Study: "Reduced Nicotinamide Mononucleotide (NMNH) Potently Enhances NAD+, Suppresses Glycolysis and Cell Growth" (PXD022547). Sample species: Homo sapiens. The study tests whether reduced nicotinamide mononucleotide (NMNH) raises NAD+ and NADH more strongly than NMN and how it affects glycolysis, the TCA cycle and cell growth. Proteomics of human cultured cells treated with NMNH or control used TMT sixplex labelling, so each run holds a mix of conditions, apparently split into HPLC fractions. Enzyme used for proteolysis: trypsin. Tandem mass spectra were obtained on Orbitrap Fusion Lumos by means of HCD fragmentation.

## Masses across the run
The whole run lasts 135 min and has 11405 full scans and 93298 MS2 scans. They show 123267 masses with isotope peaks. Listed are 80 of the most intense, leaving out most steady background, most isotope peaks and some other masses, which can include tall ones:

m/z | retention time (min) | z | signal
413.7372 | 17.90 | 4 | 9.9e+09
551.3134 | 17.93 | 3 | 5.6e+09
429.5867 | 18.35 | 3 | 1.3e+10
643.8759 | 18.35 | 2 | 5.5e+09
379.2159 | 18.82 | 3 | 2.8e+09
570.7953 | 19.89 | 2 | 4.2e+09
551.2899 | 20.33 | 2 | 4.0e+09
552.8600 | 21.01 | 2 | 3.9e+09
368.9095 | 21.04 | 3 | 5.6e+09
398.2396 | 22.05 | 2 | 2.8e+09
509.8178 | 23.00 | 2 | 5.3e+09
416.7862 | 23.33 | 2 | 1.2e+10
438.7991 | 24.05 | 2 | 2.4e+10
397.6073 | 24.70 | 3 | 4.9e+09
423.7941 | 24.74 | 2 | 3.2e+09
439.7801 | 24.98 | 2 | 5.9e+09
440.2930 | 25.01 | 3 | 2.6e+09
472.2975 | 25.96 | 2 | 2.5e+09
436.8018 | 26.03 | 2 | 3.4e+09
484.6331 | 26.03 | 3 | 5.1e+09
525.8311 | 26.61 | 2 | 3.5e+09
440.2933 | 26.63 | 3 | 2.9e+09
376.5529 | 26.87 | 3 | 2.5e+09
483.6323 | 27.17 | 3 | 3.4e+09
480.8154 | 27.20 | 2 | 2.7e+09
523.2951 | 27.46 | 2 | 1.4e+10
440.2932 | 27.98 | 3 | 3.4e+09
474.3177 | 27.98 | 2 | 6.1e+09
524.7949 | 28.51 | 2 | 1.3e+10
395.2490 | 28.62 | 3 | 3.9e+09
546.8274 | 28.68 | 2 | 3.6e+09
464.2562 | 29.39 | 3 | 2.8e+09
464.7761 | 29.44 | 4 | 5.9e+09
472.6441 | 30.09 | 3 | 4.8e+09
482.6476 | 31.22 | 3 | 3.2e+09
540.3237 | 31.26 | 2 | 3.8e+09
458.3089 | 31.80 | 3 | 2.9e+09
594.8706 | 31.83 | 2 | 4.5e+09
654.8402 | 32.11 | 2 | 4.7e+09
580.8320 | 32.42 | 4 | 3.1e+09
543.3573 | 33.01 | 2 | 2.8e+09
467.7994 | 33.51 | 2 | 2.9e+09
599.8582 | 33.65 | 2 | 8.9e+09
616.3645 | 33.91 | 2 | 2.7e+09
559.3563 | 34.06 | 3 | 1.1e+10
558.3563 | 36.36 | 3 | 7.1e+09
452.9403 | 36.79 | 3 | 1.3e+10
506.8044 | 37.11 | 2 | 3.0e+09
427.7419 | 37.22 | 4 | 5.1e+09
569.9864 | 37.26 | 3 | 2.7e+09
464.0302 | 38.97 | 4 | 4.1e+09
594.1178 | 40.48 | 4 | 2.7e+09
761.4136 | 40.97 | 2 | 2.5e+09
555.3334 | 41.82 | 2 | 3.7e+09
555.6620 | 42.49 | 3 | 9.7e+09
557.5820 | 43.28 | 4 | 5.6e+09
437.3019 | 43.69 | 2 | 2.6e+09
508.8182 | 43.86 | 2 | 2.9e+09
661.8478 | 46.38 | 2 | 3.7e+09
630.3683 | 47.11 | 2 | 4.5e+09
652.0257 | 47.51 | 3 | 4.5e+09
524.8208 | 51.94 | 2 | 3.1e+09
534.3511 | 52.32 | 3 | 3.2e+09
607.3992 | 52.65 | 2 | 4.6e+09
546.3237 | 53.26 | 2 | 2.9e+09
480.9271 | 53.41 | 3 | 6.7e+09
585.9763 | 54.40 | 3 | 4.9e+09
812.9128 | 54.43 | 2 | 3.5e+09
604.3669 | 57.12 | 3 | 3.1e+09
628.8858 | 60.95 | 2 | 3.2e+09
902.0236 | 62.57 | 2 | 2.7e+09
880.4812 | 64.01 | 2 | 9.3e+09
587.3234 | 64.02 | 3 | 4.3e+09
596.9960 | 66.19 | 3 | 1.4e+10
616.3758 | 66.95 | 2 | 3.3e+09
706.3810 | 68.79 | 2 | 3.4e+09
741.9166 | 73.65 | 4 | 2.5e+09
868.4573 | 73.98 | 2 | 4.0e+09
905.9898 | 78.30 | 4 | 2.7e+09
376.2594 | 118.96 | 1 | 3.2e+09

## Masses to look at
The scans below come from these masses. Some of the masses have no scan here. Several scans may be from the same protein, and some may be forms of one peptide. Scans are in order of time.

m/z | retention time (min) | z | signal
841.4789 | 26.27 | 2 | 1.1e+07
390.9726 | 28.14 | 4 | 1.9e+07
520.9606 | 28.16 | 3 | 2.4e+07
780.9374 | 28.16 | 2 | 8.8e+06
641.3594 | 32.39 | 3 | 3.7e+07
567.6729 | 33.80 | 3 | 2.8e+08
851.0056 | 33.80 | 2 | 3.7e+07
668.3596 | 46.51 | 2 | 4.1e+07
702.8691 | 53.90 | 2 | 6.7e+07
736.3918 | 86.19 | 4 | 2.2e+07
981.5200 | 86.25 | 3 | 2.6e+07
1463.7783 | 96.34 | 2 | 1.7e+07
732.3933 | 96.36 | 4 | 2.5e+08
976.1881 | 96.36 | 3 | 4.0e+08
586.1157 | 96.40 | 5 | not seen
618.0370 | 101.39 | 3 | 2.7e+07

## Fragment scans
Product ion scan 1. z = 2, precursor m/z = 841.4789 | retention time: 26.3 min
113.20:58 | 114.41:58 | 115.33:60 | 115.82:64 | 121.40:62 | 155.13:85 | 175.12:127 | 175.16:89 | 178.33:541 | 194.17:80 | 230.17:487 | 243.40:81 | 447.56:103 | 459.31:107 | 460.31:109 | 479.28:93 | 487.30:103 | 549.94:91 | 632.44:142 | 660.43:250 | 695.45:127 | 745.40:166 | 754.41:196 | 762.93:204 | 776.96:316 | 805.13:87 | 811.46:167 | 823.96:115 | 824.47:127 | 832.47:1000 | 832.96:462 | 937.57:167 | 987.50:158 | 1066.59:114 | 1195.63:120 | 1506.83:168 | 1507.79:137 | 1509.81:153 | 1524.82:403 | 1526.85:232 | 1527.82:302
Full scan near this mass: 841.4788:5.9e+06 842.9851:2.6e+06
Assignments: 175.12 (y1) | 695.45 (y3) | 824.47 (y4) | 937.57 (y5) | 1066.59 (y6) | 1195.63 (y7) | 776.96 (y8++) | 487.30 (b2) | 745.40 (b4) | 987.50 (b6) | 1507.79 (b8) | 754.41 (b8++) | 459.31 (a2) | 832.47 (p-H2O++) | 832.96 (p-NH3++) | 230.17 (tag ion)
Assignment: EK(tmt)EEIEK(tmt)YR
Confidence: 0.99
Protein: Pre-mRNA-processing factor 6 (PRPF6, O94906)

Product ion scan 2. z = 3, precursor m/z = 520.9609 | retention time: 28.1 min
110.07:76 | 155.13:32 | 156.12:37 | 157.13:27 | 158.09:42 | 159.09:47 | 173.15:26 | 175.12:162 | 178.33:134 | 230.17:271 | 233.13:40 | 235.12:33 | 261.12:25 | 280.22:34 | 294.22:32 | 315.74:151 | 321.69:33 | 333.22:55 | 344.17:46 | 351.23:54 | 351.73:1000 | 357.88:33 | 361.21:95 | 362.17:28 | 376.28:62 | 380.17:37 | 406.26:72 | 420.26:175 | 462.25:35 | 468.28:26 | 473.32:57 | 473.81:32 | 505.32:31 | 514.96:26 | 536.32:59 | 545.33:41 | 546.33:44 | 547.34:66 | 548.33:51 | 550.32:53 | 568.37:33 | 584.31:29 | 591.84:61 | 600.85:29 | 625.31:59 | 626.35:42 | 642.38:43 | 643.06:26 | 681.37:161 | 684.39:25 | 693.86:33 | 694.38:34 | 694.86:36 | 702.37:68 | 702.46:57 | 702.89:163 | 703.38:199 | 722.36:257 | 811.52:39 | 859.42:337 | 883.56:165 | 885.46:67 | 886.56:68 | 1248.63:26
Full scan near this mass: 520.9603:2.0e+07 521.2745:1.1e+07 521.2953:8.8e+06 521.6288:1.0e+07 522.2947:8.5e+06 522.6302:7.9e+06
Assignments: 175.12 (y1) | 462.25 (y3) | 625.31 (y4) | 722.36 (y5) | 859.42 (y6) | 294.22 (b1++) | 702.46 (b2) | 351.73 (b2++) | 420.26 (b3++) | 550.32 (b5++) | 600.85 (b6++) | 158.09 (y1-NH3) | 344.17 (y2-NH3) | 591.84 (b6-H2O++) | 811.52 (a3) | 514.96 (p-H2O+++) | 233.13 (int. PY-CO) | 235.12 (int. HP) | 261.12 (int. PY) | 362.17 (int. PYT) | 110.07 (imm. H) | 159.09 (imm. W) | 230.17 (tag ion)
Assignment: (tmt)-K(tmt)DHPYTWR
Confidence: 0.99
Protein: Protein phosphatase methylesterase 1 (PPME1, Q9Y570)

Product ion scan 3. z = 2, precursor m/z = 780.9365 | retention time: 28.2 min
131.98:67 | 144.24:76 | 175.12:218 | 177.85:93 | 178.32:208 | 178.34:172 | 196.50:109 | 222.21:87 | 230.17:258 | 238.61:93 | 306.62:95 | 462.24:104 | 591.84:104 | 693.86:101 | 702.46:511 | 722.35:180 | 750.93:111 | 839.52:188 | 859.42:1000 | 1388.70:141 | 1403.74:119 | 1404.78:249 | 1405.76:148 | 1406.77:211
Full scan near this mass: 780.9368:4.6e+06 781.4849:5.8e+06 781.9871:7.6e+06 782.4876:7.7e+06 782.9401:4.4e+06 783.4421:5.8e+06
The same neutral mass as scan 2, at another charge and at about the same time. The peaks in common include that scan's b2, y1, y3, y5 and y6.
Assignments: 175.12 (y1) | 462.24 (y3) | 722.35 (y5) | 859.42 (y6) | 702.46 (b2) | 839.52 (b3) | 591.84 (b6-H2O++) | 230.17 (tag ion)
Assignment: (tmt)-K(tmt)DHPYTWR
Confidence: 0.95
Protein: Protein phosphatase methylesterase 1 (PPME1, Q9Y570)

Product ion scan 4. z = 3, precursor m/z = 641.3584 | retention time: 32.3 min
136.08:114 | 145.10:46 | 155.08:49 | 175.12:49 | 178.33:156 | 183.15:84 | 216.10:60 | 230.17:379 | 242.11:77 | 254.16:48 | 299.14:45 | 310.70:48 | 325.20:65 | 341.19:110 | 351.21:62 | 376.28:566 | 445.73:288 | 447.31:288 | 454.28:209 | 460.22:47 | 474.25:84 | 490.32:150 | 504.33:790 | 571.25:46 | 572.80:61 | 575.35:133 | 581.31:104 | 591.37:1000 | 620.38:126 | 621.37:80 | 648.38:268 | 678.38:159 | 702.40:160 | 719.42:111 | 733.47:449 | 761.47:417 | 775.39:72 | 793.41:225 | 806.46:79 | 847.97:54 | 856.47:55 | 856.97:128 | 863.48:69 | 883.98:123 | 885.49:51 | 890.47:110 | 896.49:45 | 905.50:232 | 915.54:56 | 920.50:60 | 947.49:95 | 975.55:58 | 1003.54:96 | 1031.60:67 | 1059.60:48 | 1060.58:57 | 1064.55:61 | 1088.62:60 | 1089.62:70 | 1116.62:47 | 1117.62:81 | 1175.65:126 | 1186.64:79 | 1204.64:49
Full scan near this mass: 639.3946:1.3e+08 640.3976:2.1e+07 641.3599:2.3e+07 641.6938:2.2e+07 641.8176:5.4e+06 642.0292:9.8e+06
Assignments: 376.28 (y1) | 447.31 (y2) | 504.33 (y3) | 591.37 (y4) | 719.42 (y5) | 806.46 (y6) | 863.48 (y7) | 920.50 (y8) | 1064.55 (y10) | 581.31 (y11++) | 856.47 (y16++) | 454.28 (b4) | 648.38 (b6) | 761.47 (b7) | 915.54 (b9) | 1059.60 (b11) | 1116.62 (b12) | 702.40 (y5-NH3) | 351.21 (y5-H2O++) | 896.49 (y17-NH3++) | 183.15 (a2) | 620.38 (a6) | 733.47 (a7) | 1031.60 (a11) | 1088.62 (a12) | 155.08 (int. PG) | 216.10 (int. SQ) | 242.11 (int. PGS) | 299.14 (int. PGSG) | 341.19 (int. PSR) | 230.17 (tag ion) | 1089.62 (a12 M+1)
Assignment: LPSRPPLPGSGGSQSGAK(tmt)
Confidence: 0.99
Protein: Protein phosphatase methylesterase 1 (PPME1, Q9Y570)

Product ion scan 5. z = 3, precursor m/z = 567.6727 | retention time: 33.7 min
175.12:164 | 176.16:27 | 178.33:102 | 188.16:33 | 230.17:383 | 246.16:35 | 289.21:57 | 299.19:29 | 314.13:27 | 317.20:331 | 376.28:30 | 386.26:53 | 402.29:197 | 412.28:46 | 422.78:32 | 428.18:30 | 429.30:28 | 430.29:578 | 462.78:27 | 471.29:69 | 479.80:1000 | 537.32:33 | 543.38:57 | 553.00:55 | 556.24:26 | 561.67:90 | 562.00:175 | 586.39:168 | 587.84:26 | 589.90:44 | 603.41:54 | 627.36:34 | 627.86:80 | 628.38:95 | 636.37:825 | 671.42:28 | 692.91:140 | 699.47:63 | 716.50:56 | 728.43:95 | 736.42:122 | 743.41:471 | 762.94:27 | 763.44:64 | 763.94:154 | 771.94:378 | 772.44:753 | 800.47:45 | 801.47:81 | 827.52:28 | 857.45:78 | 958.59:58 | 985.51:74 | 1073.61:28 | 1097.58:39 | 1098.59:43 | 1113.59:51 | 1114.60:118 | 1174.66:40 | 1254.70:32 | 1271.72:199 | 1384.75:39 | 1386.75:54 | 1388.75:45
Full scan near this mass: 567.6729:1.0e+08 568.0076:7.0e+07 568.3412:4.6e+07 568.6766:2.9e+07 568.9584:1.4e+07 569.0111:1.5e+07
Assignments: 175.12 (y1) | 246.16 (y2) | 603.41 (y3) | 716.50 (y4) | 422.78 (y5++) | 479.80 (y6++) | 537.32 (y7++) | 1174.66 (y8) | 587.84 (y8++) | 1271.72 (y9) | 636.37 (y9++) | 692.91 (y10++) | 317.20 (b1) | 430.29 (b2) | 743.41 (b5) | 857.45 (b6) | 985.51 (b7) | 1098.59 (b8) | 728.43 (b9++) | 586.39 (y3-NH3) | 699.47 (y4-NH3) | 827.52 (y5-NH3) | 471.29 (y6-NH3++) | 1254.70 (y9-NH3) | 627.36 (y9-H2O++) | 627.86 (y9-NH3++) | 412.28 (b2-H2O) | 289.21 (a1) | 402.29 (a2) | 561.67 (p-H2O+++) | 562.00 (p-NH3+++) | 314.13 (int. PTD) | 428.18 (int. PTDN) | 556.24 (int. PTDNQ) | 230.17 (tag ion)
Assignment: (tmt)-SIPTDNQIK(tmt)AR
Confidence: 0.99
Protein: NAD(P)H dehydrogenase [quinone] 1 (NQO1, P15559)

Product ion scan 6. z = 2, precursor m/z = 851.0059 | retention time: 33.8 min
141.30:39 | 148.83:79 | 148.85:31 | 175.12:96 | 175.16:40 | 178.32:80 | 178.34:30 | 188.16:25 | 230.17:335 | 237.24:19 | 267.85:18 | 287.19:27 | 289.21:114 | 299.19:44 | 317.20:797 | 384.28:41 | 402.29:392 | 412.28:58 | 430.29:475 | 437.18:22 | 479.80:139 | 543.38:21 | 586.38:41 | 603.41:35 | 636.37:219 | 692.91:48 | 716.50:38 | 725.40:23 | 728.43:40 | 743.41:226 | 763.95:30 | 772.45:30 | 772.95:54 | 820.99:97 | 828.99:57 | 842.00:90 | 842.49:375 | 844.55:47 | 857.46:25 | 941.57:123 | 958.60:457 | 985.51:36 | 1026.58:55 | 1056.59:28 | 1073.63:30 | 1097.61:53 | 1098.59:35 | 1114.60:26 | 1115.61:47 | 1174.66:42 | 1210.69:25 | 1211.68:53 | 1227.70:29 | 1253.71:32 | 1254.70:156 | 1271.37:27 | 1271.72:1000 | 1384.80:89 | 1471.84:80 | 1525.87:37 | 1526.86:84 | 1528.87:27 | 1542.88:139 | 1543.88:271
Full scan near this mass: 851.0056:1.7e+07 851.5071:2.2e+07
Same neutral mass as scan 5, in a different charge state and at about the same time. Shared peaks include scan 5's y1, y3, y4, y6++, y8, y9, y9++ and y10++.
Assignments: 175.12 (y1) | 603.41 (y3) | 716.50 (y4) | 844.55 (y5) | 958.60 (y6) | 479.80 (y6++) | 1073.63 (y7) | 1174.66 (y8) | 1271.72 (y9) | 636.37 (y9++) | 1384.80 (y10) | 692.91 (y10++) | 317.20 (b1) | 430.29 (b2) | 743.41 (b5) | 857.46 (b6) | 985.51 (b7) | 1098.59 (b8) | 728.43 (b9++) | 763.95 (b10++) | 586.38 (y3-NH3) | 941.57 (y6-NH3) | 1056.59 (y7-NH3) | 1253.71 (y9-H2O) | 1254.70 (y9-NH3) | 412.28 (b2-H2O) | 725.40 (b5-H2O) | 289.21 (a1) | 402.29 (a2) | 842.00 (p-H2O++) | 842.49 (p-NH3++) | 230.17 (tag ion)
Assignment: (tmt)-SIPTDNQIK(tmt)AR
Confidence: 0.99
Protein: NAD(P)H dehydrogenase [quinone] 1 (NQO1, P15559)

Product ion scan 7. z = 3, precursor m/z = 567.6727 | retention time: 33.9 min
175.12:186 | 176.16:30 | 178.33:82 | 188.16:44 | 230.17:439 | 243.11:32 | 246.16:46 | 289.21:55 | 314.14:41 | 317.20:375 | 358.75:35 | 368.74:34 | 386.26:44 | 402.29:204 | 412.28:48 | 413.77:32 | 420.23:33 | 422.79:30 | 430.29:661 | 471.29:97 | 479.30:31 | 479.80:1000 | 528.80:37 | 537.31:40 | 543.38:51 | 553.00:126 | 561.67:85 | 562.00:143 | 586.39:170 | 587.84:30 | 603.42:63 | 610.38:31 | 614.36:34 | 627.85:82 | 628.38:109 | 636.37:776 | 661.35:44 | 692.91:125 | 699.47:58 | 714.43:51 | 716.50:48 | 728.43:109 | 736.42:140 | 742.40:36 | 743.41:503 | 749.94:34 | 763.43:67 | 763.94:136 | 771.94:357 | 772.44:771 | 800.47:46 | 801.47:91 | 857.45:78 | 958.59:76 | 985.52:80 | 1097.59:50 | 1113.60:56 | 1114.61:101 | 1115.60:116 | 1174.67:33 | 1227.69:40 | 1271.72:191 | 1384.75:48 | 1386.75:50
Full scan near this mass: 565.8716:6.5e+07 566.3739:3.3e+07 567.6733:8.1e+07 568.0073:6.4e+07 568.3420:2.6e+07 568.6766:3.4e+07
The same precursor as scan 5 and at about the same time. The peaks in common include that scan's y5++, y6++, y7++, y8, y8++, y9, y9++ and y10++.
Assignments: 175.12 (y1) | 246.16 (y2) | 603.42 (y3) | 716.50 (y4) | 358.75 (y4++) | 422.79 (y5++) | 958.59 (y6) | 479.80 (y6++) | 537.31 (y7++) | 1174.67 (y8) | 587.84 (y8++) | 1271.72 (y9) | 636.37 (y9++) | 692.91 (y10++) | 317.20 (b1) | 430.29 (b2) | 628.38 (b4) | 743.41 (b5) | 857.45 (b6) | 985.52 (b7) | 728.43 (b9++) | 763.94 (b10++) | 586.39 (y3-NH3) | 699.47 (y4-NH3) | 471.29 (y6-NH3++) | 528.80 (y7-NH3++) | 627.85 (y9-NH3++) | 412.28 (b2-H2O) | 610.38 (b4-H2O) | 289.21 (a1) | 402.29 (a2) | 561.67 (p-H2O+++) | 562.00 (p-NH3+++) | 243.11 (int. NQ) | 314.14 (int. PTD) | 230.17 (tag ion)
Assignment: (tmt)-SIPTDNQIK(tmt)AR
Confidence: 0.99
Protein: NAD(P)H dehydrogenase [quinone] 1 (NQO1, P15559)

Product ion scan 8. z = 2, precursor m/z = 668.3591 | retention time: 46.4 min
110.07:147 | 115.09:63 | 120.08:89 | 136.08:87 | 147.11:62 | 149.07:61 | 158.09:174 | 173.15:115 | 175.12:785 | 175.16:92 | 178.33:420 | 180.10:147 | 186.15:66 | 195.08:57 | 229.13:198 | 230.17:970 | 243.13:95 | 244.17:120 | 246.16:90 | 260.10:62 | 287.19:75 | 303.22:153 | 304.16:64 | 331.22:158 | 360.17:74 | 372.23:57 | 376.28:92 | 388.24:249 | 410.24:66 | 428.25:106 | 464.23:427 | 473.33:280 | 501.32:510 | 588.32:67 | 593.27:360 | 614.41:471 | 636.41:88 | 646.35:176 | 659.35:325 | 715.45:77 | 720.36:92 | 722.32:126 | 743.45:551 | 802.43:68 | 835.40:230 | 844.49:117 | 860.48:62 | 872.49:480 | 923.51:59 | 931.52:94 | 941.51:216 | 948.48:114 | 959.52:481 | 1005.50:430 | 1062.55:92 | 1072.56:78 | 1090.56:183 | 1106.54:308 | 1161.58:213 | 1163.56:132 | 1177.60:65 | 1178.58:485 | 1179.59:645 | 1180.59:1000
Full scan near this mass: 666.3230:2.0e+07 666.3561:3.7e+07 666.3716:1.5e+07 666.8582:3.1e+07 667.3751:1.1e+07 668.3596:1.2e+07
Assignments: 175.12 (y1) | 246.16 (y2) | 464.23 (y4) | 593.27 (y5) | 722.32 (y6) | 835.40 (y7) | 948.48 (y8) | 1005.50 (y9) | 331.22 (b1) | 388.24 (b2) | 501.32 (b3) | 614.41 (b4) | 743.45 (b5) | 872.49 (b6) | 959.52 (b7) | 1090.56 (b8) | 158.09 (y1-NH3) | 229.13 (y2-NH3) | 360.17 (y3-NH3) | 941.51 (b7-H2O) | 1072.56 (b8-H2O) | 303.22 (a1) | 473.33 (a3) | 715.45 (a5) | 844.49 (a6) | 931.52 (a7) | 659.35 (p-H2O++) | 243.13 (int. LE) | 230.17 (tag ion)
Assignment: (tmt)-TGILEESMAR
Confidence: 0.99
Protein: Synaptopodin (SYNPO, Q8N3V7)

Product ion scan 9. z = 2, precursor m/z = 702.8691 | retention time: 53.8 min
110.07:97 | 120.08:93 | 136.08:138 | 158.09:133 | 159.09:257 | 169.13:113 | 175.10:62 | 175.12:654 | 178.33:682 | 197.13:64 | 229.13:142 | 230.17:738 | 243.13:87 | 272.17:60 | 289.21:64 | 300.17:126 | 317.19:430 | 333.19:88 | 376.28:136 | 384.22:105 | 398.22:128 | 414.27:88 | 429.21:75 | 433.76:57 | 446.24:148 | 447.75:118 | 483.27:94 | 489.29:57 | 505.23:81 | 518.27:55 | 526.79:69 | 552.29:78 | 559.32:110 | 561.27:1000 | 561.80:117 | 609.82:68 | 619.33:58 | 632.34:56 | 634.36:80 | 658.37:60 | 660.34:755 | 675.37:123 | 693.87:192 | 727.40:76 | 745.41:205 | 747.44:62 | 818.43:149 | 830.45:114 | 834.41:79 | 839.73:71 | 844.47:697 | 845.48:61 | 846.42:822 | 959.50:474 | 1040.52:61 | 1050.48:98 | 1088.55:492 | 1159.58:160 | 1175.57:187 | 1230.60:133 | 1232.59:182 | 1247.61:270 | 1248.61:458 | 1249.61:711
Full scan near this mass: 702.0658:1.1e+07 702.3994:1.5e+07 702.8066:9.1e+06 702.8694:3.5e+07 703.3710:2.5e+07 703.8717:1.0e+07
Assignments: 175.12 (y1) | 317.19 (y3) | 559.32 (y5) | 745.41 (y6) | 844.47 (y7) | 446.24 (b2) | 561.27 (b3) | 660.34 (b4) | 846.42 (b5) | 959.50 (b6) | 1088.55 (b7) | 1159.58 (b8) | 1230.60 (b9) | 158.09 (y1-NH3) | 229.13 (y2-NH3) | 300.17 (y3-NH3) | 429.21 (y4-NH3) | 727.40 (y6-H2O) | 289.21 (a1) | 632.34 (a4) | 818.43 (a5) | 693.87 (p-H2O++) | 243.13 (int. LE) | 159.09 (imm. W) | 230.17 (tag ion)
Assignment: (tmt)-SEDVWLEAAR
Confidence: 0.99
Protein: Pre-mRNA-processing factor 6 (PRPF6, O94906)

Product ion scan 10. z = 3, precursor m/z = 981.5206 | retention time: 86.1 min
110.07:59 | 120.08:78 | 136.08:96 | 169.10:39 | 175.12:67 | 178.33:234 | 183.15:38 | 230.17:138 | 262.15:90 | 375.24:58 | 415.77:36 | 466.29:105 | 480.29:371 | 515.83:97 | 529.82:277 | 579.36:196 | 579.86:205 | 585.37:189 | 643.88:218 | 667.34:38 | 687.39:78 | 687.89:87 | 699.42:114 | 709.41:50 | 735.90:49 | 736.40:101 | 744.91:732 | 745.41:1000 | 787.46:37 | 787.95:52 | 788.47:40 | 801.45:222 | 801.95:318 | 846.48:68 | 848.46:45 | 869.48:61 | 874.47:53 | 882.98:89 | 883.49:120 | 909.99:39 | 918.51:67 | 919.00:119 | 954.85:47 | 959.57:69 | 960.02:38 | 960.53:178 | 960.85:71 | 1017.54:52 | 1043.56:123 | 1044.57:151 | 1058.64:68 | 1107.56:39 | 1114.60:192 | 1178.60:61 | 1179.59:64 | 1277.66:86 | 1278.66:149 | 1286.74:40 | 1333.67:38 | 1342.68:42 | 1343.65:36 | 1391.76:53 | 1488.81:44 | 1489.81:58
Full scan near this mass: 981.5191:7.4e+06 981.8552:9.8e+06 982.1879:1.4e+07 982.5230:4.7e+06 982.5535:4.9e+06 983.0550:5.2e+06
Assignments: 175.12 (y1) | 262.15 (y2) | 375.24 (y3) | 585.37 (y5) | 699.42 (y6) | 846.48 (y7) | 960.53 (y8) | 1107.56 (y9) | 1178.60 (y10) | 415.77 (b3++) | 959.57 (b4) | 480.29 (b4++) | 1058.64 (b5) | 529.82 (b5++) | 579.36 (b6++) | 1286.74 (b7) | 643.88 (b7++) | 687.39 (b8++) | 1488.81 (b9) | 744.91 (b9++) | 801.45 (b10++) | 882.98 (b11++) | 918.51 (b12++) | 1179.59 (b16++) | 1043.56 (y9-CH4SO) | 1114.60 (y10-CH4SO) | 1277.66 (y11-CH4SO) | 735.90 (b9-H2O++) | 736.40 (b9-NH3++) | 874.47 (b11-NH3++) | 909.99 (b12-NH3++) | 120.08 (imm. F) | 136.08 (imm. Y) | 230.17 (tag ion) | 579.86 (b6++ M+1) | 687.89 (b8++ M+1) | 745.41 (b9++ M+1) | 801.95 (b10++ M+1) | 883.49 (b11++ M+1) | 1044.57 (y9-CH4SO M+1) | 1489.81 (b9 M+1)
Assignment: (tmt)-K(tmt)GWEVVESDLYAM(ox)NFNPIISR
Confidence: 0.99
Protein: NAD(P)H dehydrogenase [quinone] 1 (NQO1, P15559)

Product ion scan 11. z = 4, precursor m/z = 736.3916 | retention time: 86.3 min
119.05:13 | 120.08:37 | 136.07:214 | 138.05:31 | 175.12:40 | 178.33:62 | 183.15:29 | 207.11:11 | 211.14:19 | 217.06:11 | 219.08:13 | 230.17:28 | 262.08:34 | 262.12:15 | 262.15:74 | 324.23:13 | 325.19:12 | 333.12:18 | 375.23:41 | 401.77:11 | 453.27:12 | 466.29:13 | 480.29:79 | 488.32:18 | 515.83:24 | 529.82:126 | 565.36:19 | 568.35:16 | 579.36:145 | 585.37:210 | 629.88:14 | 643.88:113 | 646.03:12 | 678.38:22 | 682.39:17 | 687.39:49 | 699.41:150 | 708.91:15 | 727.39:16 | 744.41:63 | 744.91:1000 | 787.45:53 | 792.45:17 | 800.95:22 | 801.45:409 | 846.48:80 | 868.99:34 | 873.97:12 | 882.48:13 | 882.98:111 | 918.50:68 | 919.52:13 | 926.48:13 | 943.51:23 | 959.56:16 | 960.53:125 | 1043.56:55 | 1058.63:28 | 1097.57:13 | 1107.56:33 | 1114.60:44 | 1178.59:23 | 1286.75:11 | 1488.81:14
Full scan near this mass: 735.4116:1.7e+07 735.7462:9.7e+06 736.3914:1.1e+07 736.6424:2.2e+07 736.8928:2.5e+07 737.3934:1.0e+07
The same neutral mass as scan 10, in a different charge state and at about the same time. The peaks in common include that scan's y2, y3, y5, y6, y7, y8, y9 and y10.
Assignments: 175.12 (y1) | 262.15 (y2) | 375.23 (y3) | 488.32 (y4) | 585.37 (y5) | 699.41 (y6) | 846.48 (y7) | 960.53 (y8) | 1107.56 (y9) | 1178.59 (y10) | 959.56 (b4) | 480.29 (b4++) | 1058.63 (b5) | 529.82 (b5++) | 579.36 (b6++) | 1286.75 (b7) | 643.88 (b7++) | 687.39 (b8++) | 1488.81 (b9) | 744.91 (b9++) | 801.45 (b10++) | 882.98 (b11++) | 918.50 (b12++) | 568.35 (y5-NH3) | 682.39 (y6-NH3) | 943.51 (y8-NH3) | 1043.56 (y9-CH4SO) | 1114.60 (y10-CH4SO) | 792.45 (b10-H2O++) | 873.97 (b11-H2O++) | 183.15 (int. PI-CO) | 211.14 (int. PI) | 219.08 (int. AM(ox)) | 262.08 (int. M(ox)N) | 262.12 (int. NF) | 324.23 (int. PII) | 325.19 (int. NPI) | 333.12 (int. AM(ox)N) | 120.08 (imm. F) | 136.07 (imm. Y) | 230.17 (tag ion)
Assignment: (tmt)-K(tmt)GWEVVESDLYAM(ox)NFNPIISR
Confidence: 0.99
Protein: NAD(P)H dehydrogenase [quinone] 1 (NQO1, P15559)

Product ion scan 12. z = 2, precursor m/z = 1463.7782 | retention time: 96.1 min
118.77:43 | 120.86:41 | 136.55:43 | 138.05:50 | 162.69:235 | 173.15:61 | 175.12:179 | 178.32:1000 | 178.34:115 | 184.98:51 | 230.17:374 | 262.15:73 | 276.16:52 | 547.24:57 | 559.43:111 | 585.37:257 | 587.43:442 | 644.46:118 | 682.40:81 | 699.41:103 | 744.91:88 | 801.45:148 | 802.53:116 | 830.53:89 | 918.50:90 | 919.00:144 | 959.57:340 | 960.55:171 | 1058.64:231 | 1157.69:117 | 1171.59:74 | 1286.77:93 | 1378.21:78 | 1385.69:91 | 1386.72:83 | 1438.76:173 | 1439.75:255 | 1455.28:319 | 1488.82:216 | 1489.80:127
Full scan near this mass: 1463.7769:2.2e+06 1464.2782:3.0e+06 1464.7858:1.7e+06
Against scan 11, this peptide measures about 16.00 Da lighter. Recurring here: scan 11's b7, b9, b10++, b12++, y1, y2, y5 and y6.
Assignments: 175.12 (y1) | 262.15 (y2) | 585.37 (y5) | 699.41 (y6) | 1438.76 (y12) | 587.43 (b1) | 644.46 (b2) | 830.53 (b3) | 959.57 (b4) | 1058.64 (b5) | 1157.69 (b6) | 1286.77 (b7) | 1488.82 (b9) | 801.45 (b10++) | 918.50 (b12++) | 1171.59 (b16++) | 682.40 (y6-NH3) | 559.43 (a1) | 802.53 (a3) | 1455.28 (p-NH3++) | 230.17 (tag ion) | 919.00 (b12++ M+1)
Assignment: (tmt)-K(tmt)GWEVVESDLYAMNFNPIISR
Confidence: 0.99
Protein: NAD(P)H dehydrogenase [quinone] 1 (NQO1, P15559)

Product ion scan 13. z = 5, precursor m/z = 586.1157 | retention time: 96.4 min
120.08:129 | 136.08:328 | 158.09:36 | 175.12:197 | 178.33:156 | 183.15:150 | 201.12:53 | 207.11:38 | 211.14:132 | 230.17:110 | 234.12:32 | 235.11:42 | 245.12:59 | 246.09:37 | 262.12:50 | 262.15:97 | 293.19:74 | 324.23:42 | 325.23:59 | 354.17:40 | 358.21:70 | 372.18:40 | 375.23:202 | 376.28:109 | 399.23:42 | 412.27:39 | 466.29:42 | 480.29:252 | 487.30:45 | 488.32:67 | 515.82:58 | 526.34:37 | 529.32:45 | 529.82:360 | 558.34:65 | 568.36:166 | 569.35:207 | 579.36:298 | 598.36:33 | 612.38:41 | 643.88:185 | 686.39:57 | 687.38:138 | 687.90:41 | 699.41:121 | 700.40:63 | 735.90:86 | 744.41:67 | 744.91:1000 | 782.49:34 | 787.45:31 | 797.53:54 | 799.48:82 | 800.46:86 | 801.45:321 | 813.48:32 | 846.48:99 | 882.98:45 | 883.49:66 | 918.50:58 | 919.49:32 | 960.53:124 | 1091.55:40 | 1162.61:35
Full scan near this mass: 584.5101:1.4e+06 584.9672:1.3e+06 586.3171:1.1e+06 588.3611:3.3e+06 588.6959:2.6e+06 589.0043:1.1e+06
Same neutral mass as scan 12, at another charge and at about the same time. Shared peaks include scan 12's b10++, b12++, y1, y2 and y6.
Assignments: 175.12 (y1) | 262.15 (y2) | 375.23 (y3) | 488.32 (y4) | 293.19 (y5++) | 699.41 (y6) | 846.48 (y7) | 960.53 (y8) | 1162.61 (y10) | 480.29 (b4++) | 529.82 (b5++) | 579.36 (b6++) | 643.88 (b7++) | 744.91 (b9++) | 801.45 (b10++) | 882.98 (b11++) | 918.50 (b12++) | 158.09 (y1-NH3) | 245.12 (y2-NH3) | 358.21 (y3-NH3) | 735.90 (b9-H2O++) | 183.15 (int. PI-CO) | 201.12 (int. IS) | 207.11 (int. YA-CO) | 211.14 (int. PI) | 234.12 (int. NF-CO) | 235.11 (int. YA) | 246.09 (int. MN) | 262.12 (int. NF) | 324.23 (int. PII) | 120.08 (imm. F) | 136.08 (imm. Y) | 230.17 (tag ion) | 883.49 (b11++ M+1)
Assignment: (tmt)-K(tmt)GWEVVESDLYAMNFNPIISR
Confidence: 0.99
Protein: NAD(P)H dehydrogenase [quinone] 1 (NQO1, P15559)

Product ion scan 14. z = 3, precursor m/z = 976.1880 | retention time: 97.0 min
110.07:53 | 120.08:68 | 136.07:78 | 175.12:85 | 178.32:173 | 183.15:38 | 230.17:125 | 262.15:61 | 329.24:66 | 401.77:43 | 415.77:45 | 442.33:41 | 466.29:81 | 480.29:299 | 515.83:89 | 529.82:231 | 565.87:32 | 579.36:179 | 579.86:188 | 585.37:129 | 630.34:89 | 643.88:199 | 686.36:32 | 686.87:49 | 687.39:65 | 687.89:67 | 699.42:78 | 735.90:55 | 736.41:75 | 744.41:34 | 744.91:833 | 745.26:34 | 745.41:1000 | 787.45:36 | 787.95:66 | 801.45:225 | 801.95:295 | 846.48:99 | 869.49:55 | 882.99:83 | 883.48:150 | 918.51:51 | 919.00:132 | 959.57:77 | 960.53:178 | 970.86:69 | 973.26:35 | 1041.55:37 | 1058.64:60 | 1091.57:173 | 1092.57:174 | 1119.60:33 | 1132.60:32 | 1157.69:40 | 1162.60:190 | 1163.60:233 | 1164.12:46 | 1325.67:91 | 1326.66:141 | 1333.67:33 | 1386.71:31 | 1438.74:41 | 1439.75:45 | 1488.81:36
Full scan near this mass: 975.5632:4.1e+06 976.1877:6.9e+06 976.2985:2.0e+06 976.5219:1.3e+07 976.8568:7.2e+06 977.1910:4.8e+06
Same neutral mass as scan 13, in a different charge state. The peaks in common include that scan's b11++, b12++, y1, y2, y6, y7, y8 and y10.
Assignments: 175.12 (y1) | 262.15 (y2) | 585.37 (y5) | 699.42 (y6) | 846.48 (y7) | 960.53 (y8) | 1091.57 (y9) | 1162.60 (y10) | 1325.67 (y11) | 1438.74 (y12) | 415.77 (b3++) | 959.57 (b4) | 480.29 (b4++) | 1058.64 (b5) | 529.82 (b5++) | 579.36 (b6++) | 643.88 (b7++) | 687.39 (b8++) | 1488.81 (b9) | 744.91 (b9++) | 801.45 (b10++) | 882.99 (b11++) | 918.51 (b12++) | 735.90 (b9-H2O++) | 120.08 (imm. F) | 136.07 (imm. Y) | 230.17 (tag ion) | 579.86 (b6++ M+1) | 687.89 (b8++ M+1) | 736.41 (b9-H2O++ M+1) | 745.41 (b9++ M+1) | 801.95 (b10++ M+1) | 883.48 (b11++ M+1) | 1092.57 (y9 M+1) | 1163.60 (y10 M+1) | 1326.66 (y11 M+1) | 1439.75 (y12 M+1)
Assignment: (tmt)-K(tmt)GWEVVESDLYAMNFNPIISR
Confidence: 0.99
Protein: NAD(P)H dehydrogenase [quinone] 1 (NQO1, P15559)

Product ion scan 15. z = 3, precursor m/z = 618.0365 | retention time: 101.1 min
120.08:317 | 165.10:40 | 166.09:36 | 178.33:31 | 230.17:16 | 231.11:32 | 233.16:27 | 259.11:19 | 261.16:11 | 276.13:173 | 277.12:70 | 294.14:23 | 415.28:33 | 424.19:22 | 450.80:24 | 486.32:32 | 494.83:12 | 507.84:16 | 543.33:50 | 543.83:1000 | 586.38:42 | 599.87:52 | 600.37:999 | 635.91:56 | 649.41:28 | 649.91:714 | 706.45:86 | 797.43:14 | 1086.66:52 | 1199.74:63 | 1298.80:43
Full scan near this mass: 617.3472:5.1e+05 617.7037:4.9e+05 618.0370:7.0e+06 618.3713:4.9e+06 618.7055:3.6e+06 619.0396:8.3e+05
Assignments: 166.09 (y1) | 294.14 (y2) | 415.28 (b3++) | 450.80 (b4++) | 486.32 (b5++) | 1086.66 (b6) | 543.83 (b6++) | 1199.74 (b7) | 600.37 (b7++) | 1298.80 (b8) | 649.91 (b8++) | 706.45 (b9++) | 276.13 (y2-H2O) | 277.12 (y2-NH3) | 424.19 (y3-NH3) | 233.16 (int. IF-CO) | 261.16 (int. IF) | 120.08 (imm. F) | 230.17 (tag ion)
Assignment: (tmt)-K(tmt)LEAADLVIFQF
Confidence: 0.99
Protein: NAD(P)H dehydrogenase [quinone] 1 (NQO1, P15559)

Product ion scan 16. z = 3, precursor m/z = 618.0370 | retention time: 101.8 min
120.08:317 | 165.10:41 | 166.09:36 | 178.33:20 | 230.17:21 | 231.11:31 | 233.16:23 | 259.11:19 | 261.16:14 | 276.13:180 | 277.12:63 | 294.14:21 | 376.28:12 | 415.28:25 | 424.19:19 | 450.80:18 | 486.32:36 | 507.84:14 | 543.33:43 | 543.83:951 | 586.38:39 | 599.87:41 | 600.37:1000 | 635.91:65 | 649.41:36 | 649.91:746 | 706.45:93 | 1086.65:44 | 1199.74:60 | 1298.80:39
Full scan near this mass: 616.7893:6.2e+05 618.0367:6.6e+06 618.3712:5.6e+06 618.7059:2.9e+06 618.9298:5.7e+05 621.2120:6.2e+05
The same precursor as scan 15. The peaks in common include scan 15's b6++, b7, b7++, b8, b8++, b9++, y1 and y2.
Assignments: 166.09 (y1) | 294.14 (y2) | 415.28 (b3++) | 450.80 (b4++) | 486.32 (b5++) | 1086.65 (b6) | 543.83 (b6++) | 1199.74 (b7) | 600.37 (b7++) | 1298.80 (b8) | 649.91 (b8++) | 706.45 (b9++) | 276.13 (y2-H2O) | 277.12 (y2-NH3) | 424.19 (y3-NH3) | 233.16 (int. IF-CO) | 261.16 (int. IF) | 120.08 (imm. F) | 230.17 (tag ion)
Assignment: (tmt)-K(tmt)LEAADLVIFQF
Confidence: 0.99
Protein: NAD(P)H dehydrogenase [quinone] 1 (NQO1, P15559)

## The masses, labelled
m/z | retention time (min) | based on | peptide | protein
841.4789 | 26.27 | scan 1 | EK(tmt)EEIEK(tmt)YR | PRPF6
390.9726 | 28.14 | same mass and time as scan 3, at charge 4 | (tmt)-K(tmt)DHPYTWR | PPME1
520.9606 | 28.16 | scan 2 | (tmt)-K(tmt)DHPYTWR | PPME1
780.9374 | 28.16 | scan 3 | (tmt)-K(tmt)DHPYTWR | PPME1
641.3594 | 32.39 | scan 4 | LPSRPPLPGSGGSQSGAK(tmt) | PPME1
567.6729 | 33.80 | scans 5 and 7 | (tmt)-SIPTDNQIK(tmt)AR | NQO1
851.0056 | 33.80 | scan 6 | (tmt)-SIPTDNQIK(tmt)AR | NQO1
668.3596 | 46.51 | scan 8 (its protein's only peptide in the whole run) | (tmt)-TGILEESMAR | SYNPO (rests on one peptide)
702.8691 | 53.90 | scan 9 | (tmt)-SEDVWLEAAR | PRPF6
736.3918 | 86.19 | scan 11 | (tmt)-K(tmt)GWEVVESDLYAM(ox)NFNPIISR | NQO1
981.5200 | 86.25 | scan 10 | (tmt)-K(tmt)GWEVVESDLYAM(ox)NFNPIISR | NQO1
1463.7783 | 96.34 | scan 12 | (tmt)-K(tmt)GWEVVESDLYAMNFNPIISR | NQO1
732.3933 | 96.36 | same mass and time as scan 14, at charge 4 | (tmt)-K(tmt)GWEVVESDLYAMNFNPIISR | NQO1
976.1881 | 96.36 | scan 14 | (tmt)-K(tmt)GWEVVESDLYAMNFNPIISR | NQO1
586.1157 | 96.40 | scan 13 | (tmt)-K(tmt)GWEVVESDLYAMNFNPIISR | NQO1
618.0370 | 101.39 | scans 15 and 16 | (tmt)-K(tmt)LEAADLVIFQF | NQO1

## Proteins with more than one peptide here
- Scans 1 and 9: 2 peptides of Pre-mRNA-processing factor 6 (PRPF6, O94906). These scans cover residues 124-132 and 342-351 of its 941 residues.
- Scans 2, 3 and 4: 2 peptides of Protein phosphatase methylesterase 1 (PPME1, Q9Y570). These scans cover residues 13-30 and 281-288 of its 386 residues.
- Scans 5, 6, 7, 10, 11, 12, 13, 14, 15 and 16: 3 peptides of NAD(P)H dehydrogenase [quinone] 1 (NQO1, P15559). These scans cover residues 33-53, 91-102 and 263-273 of its 274 residues.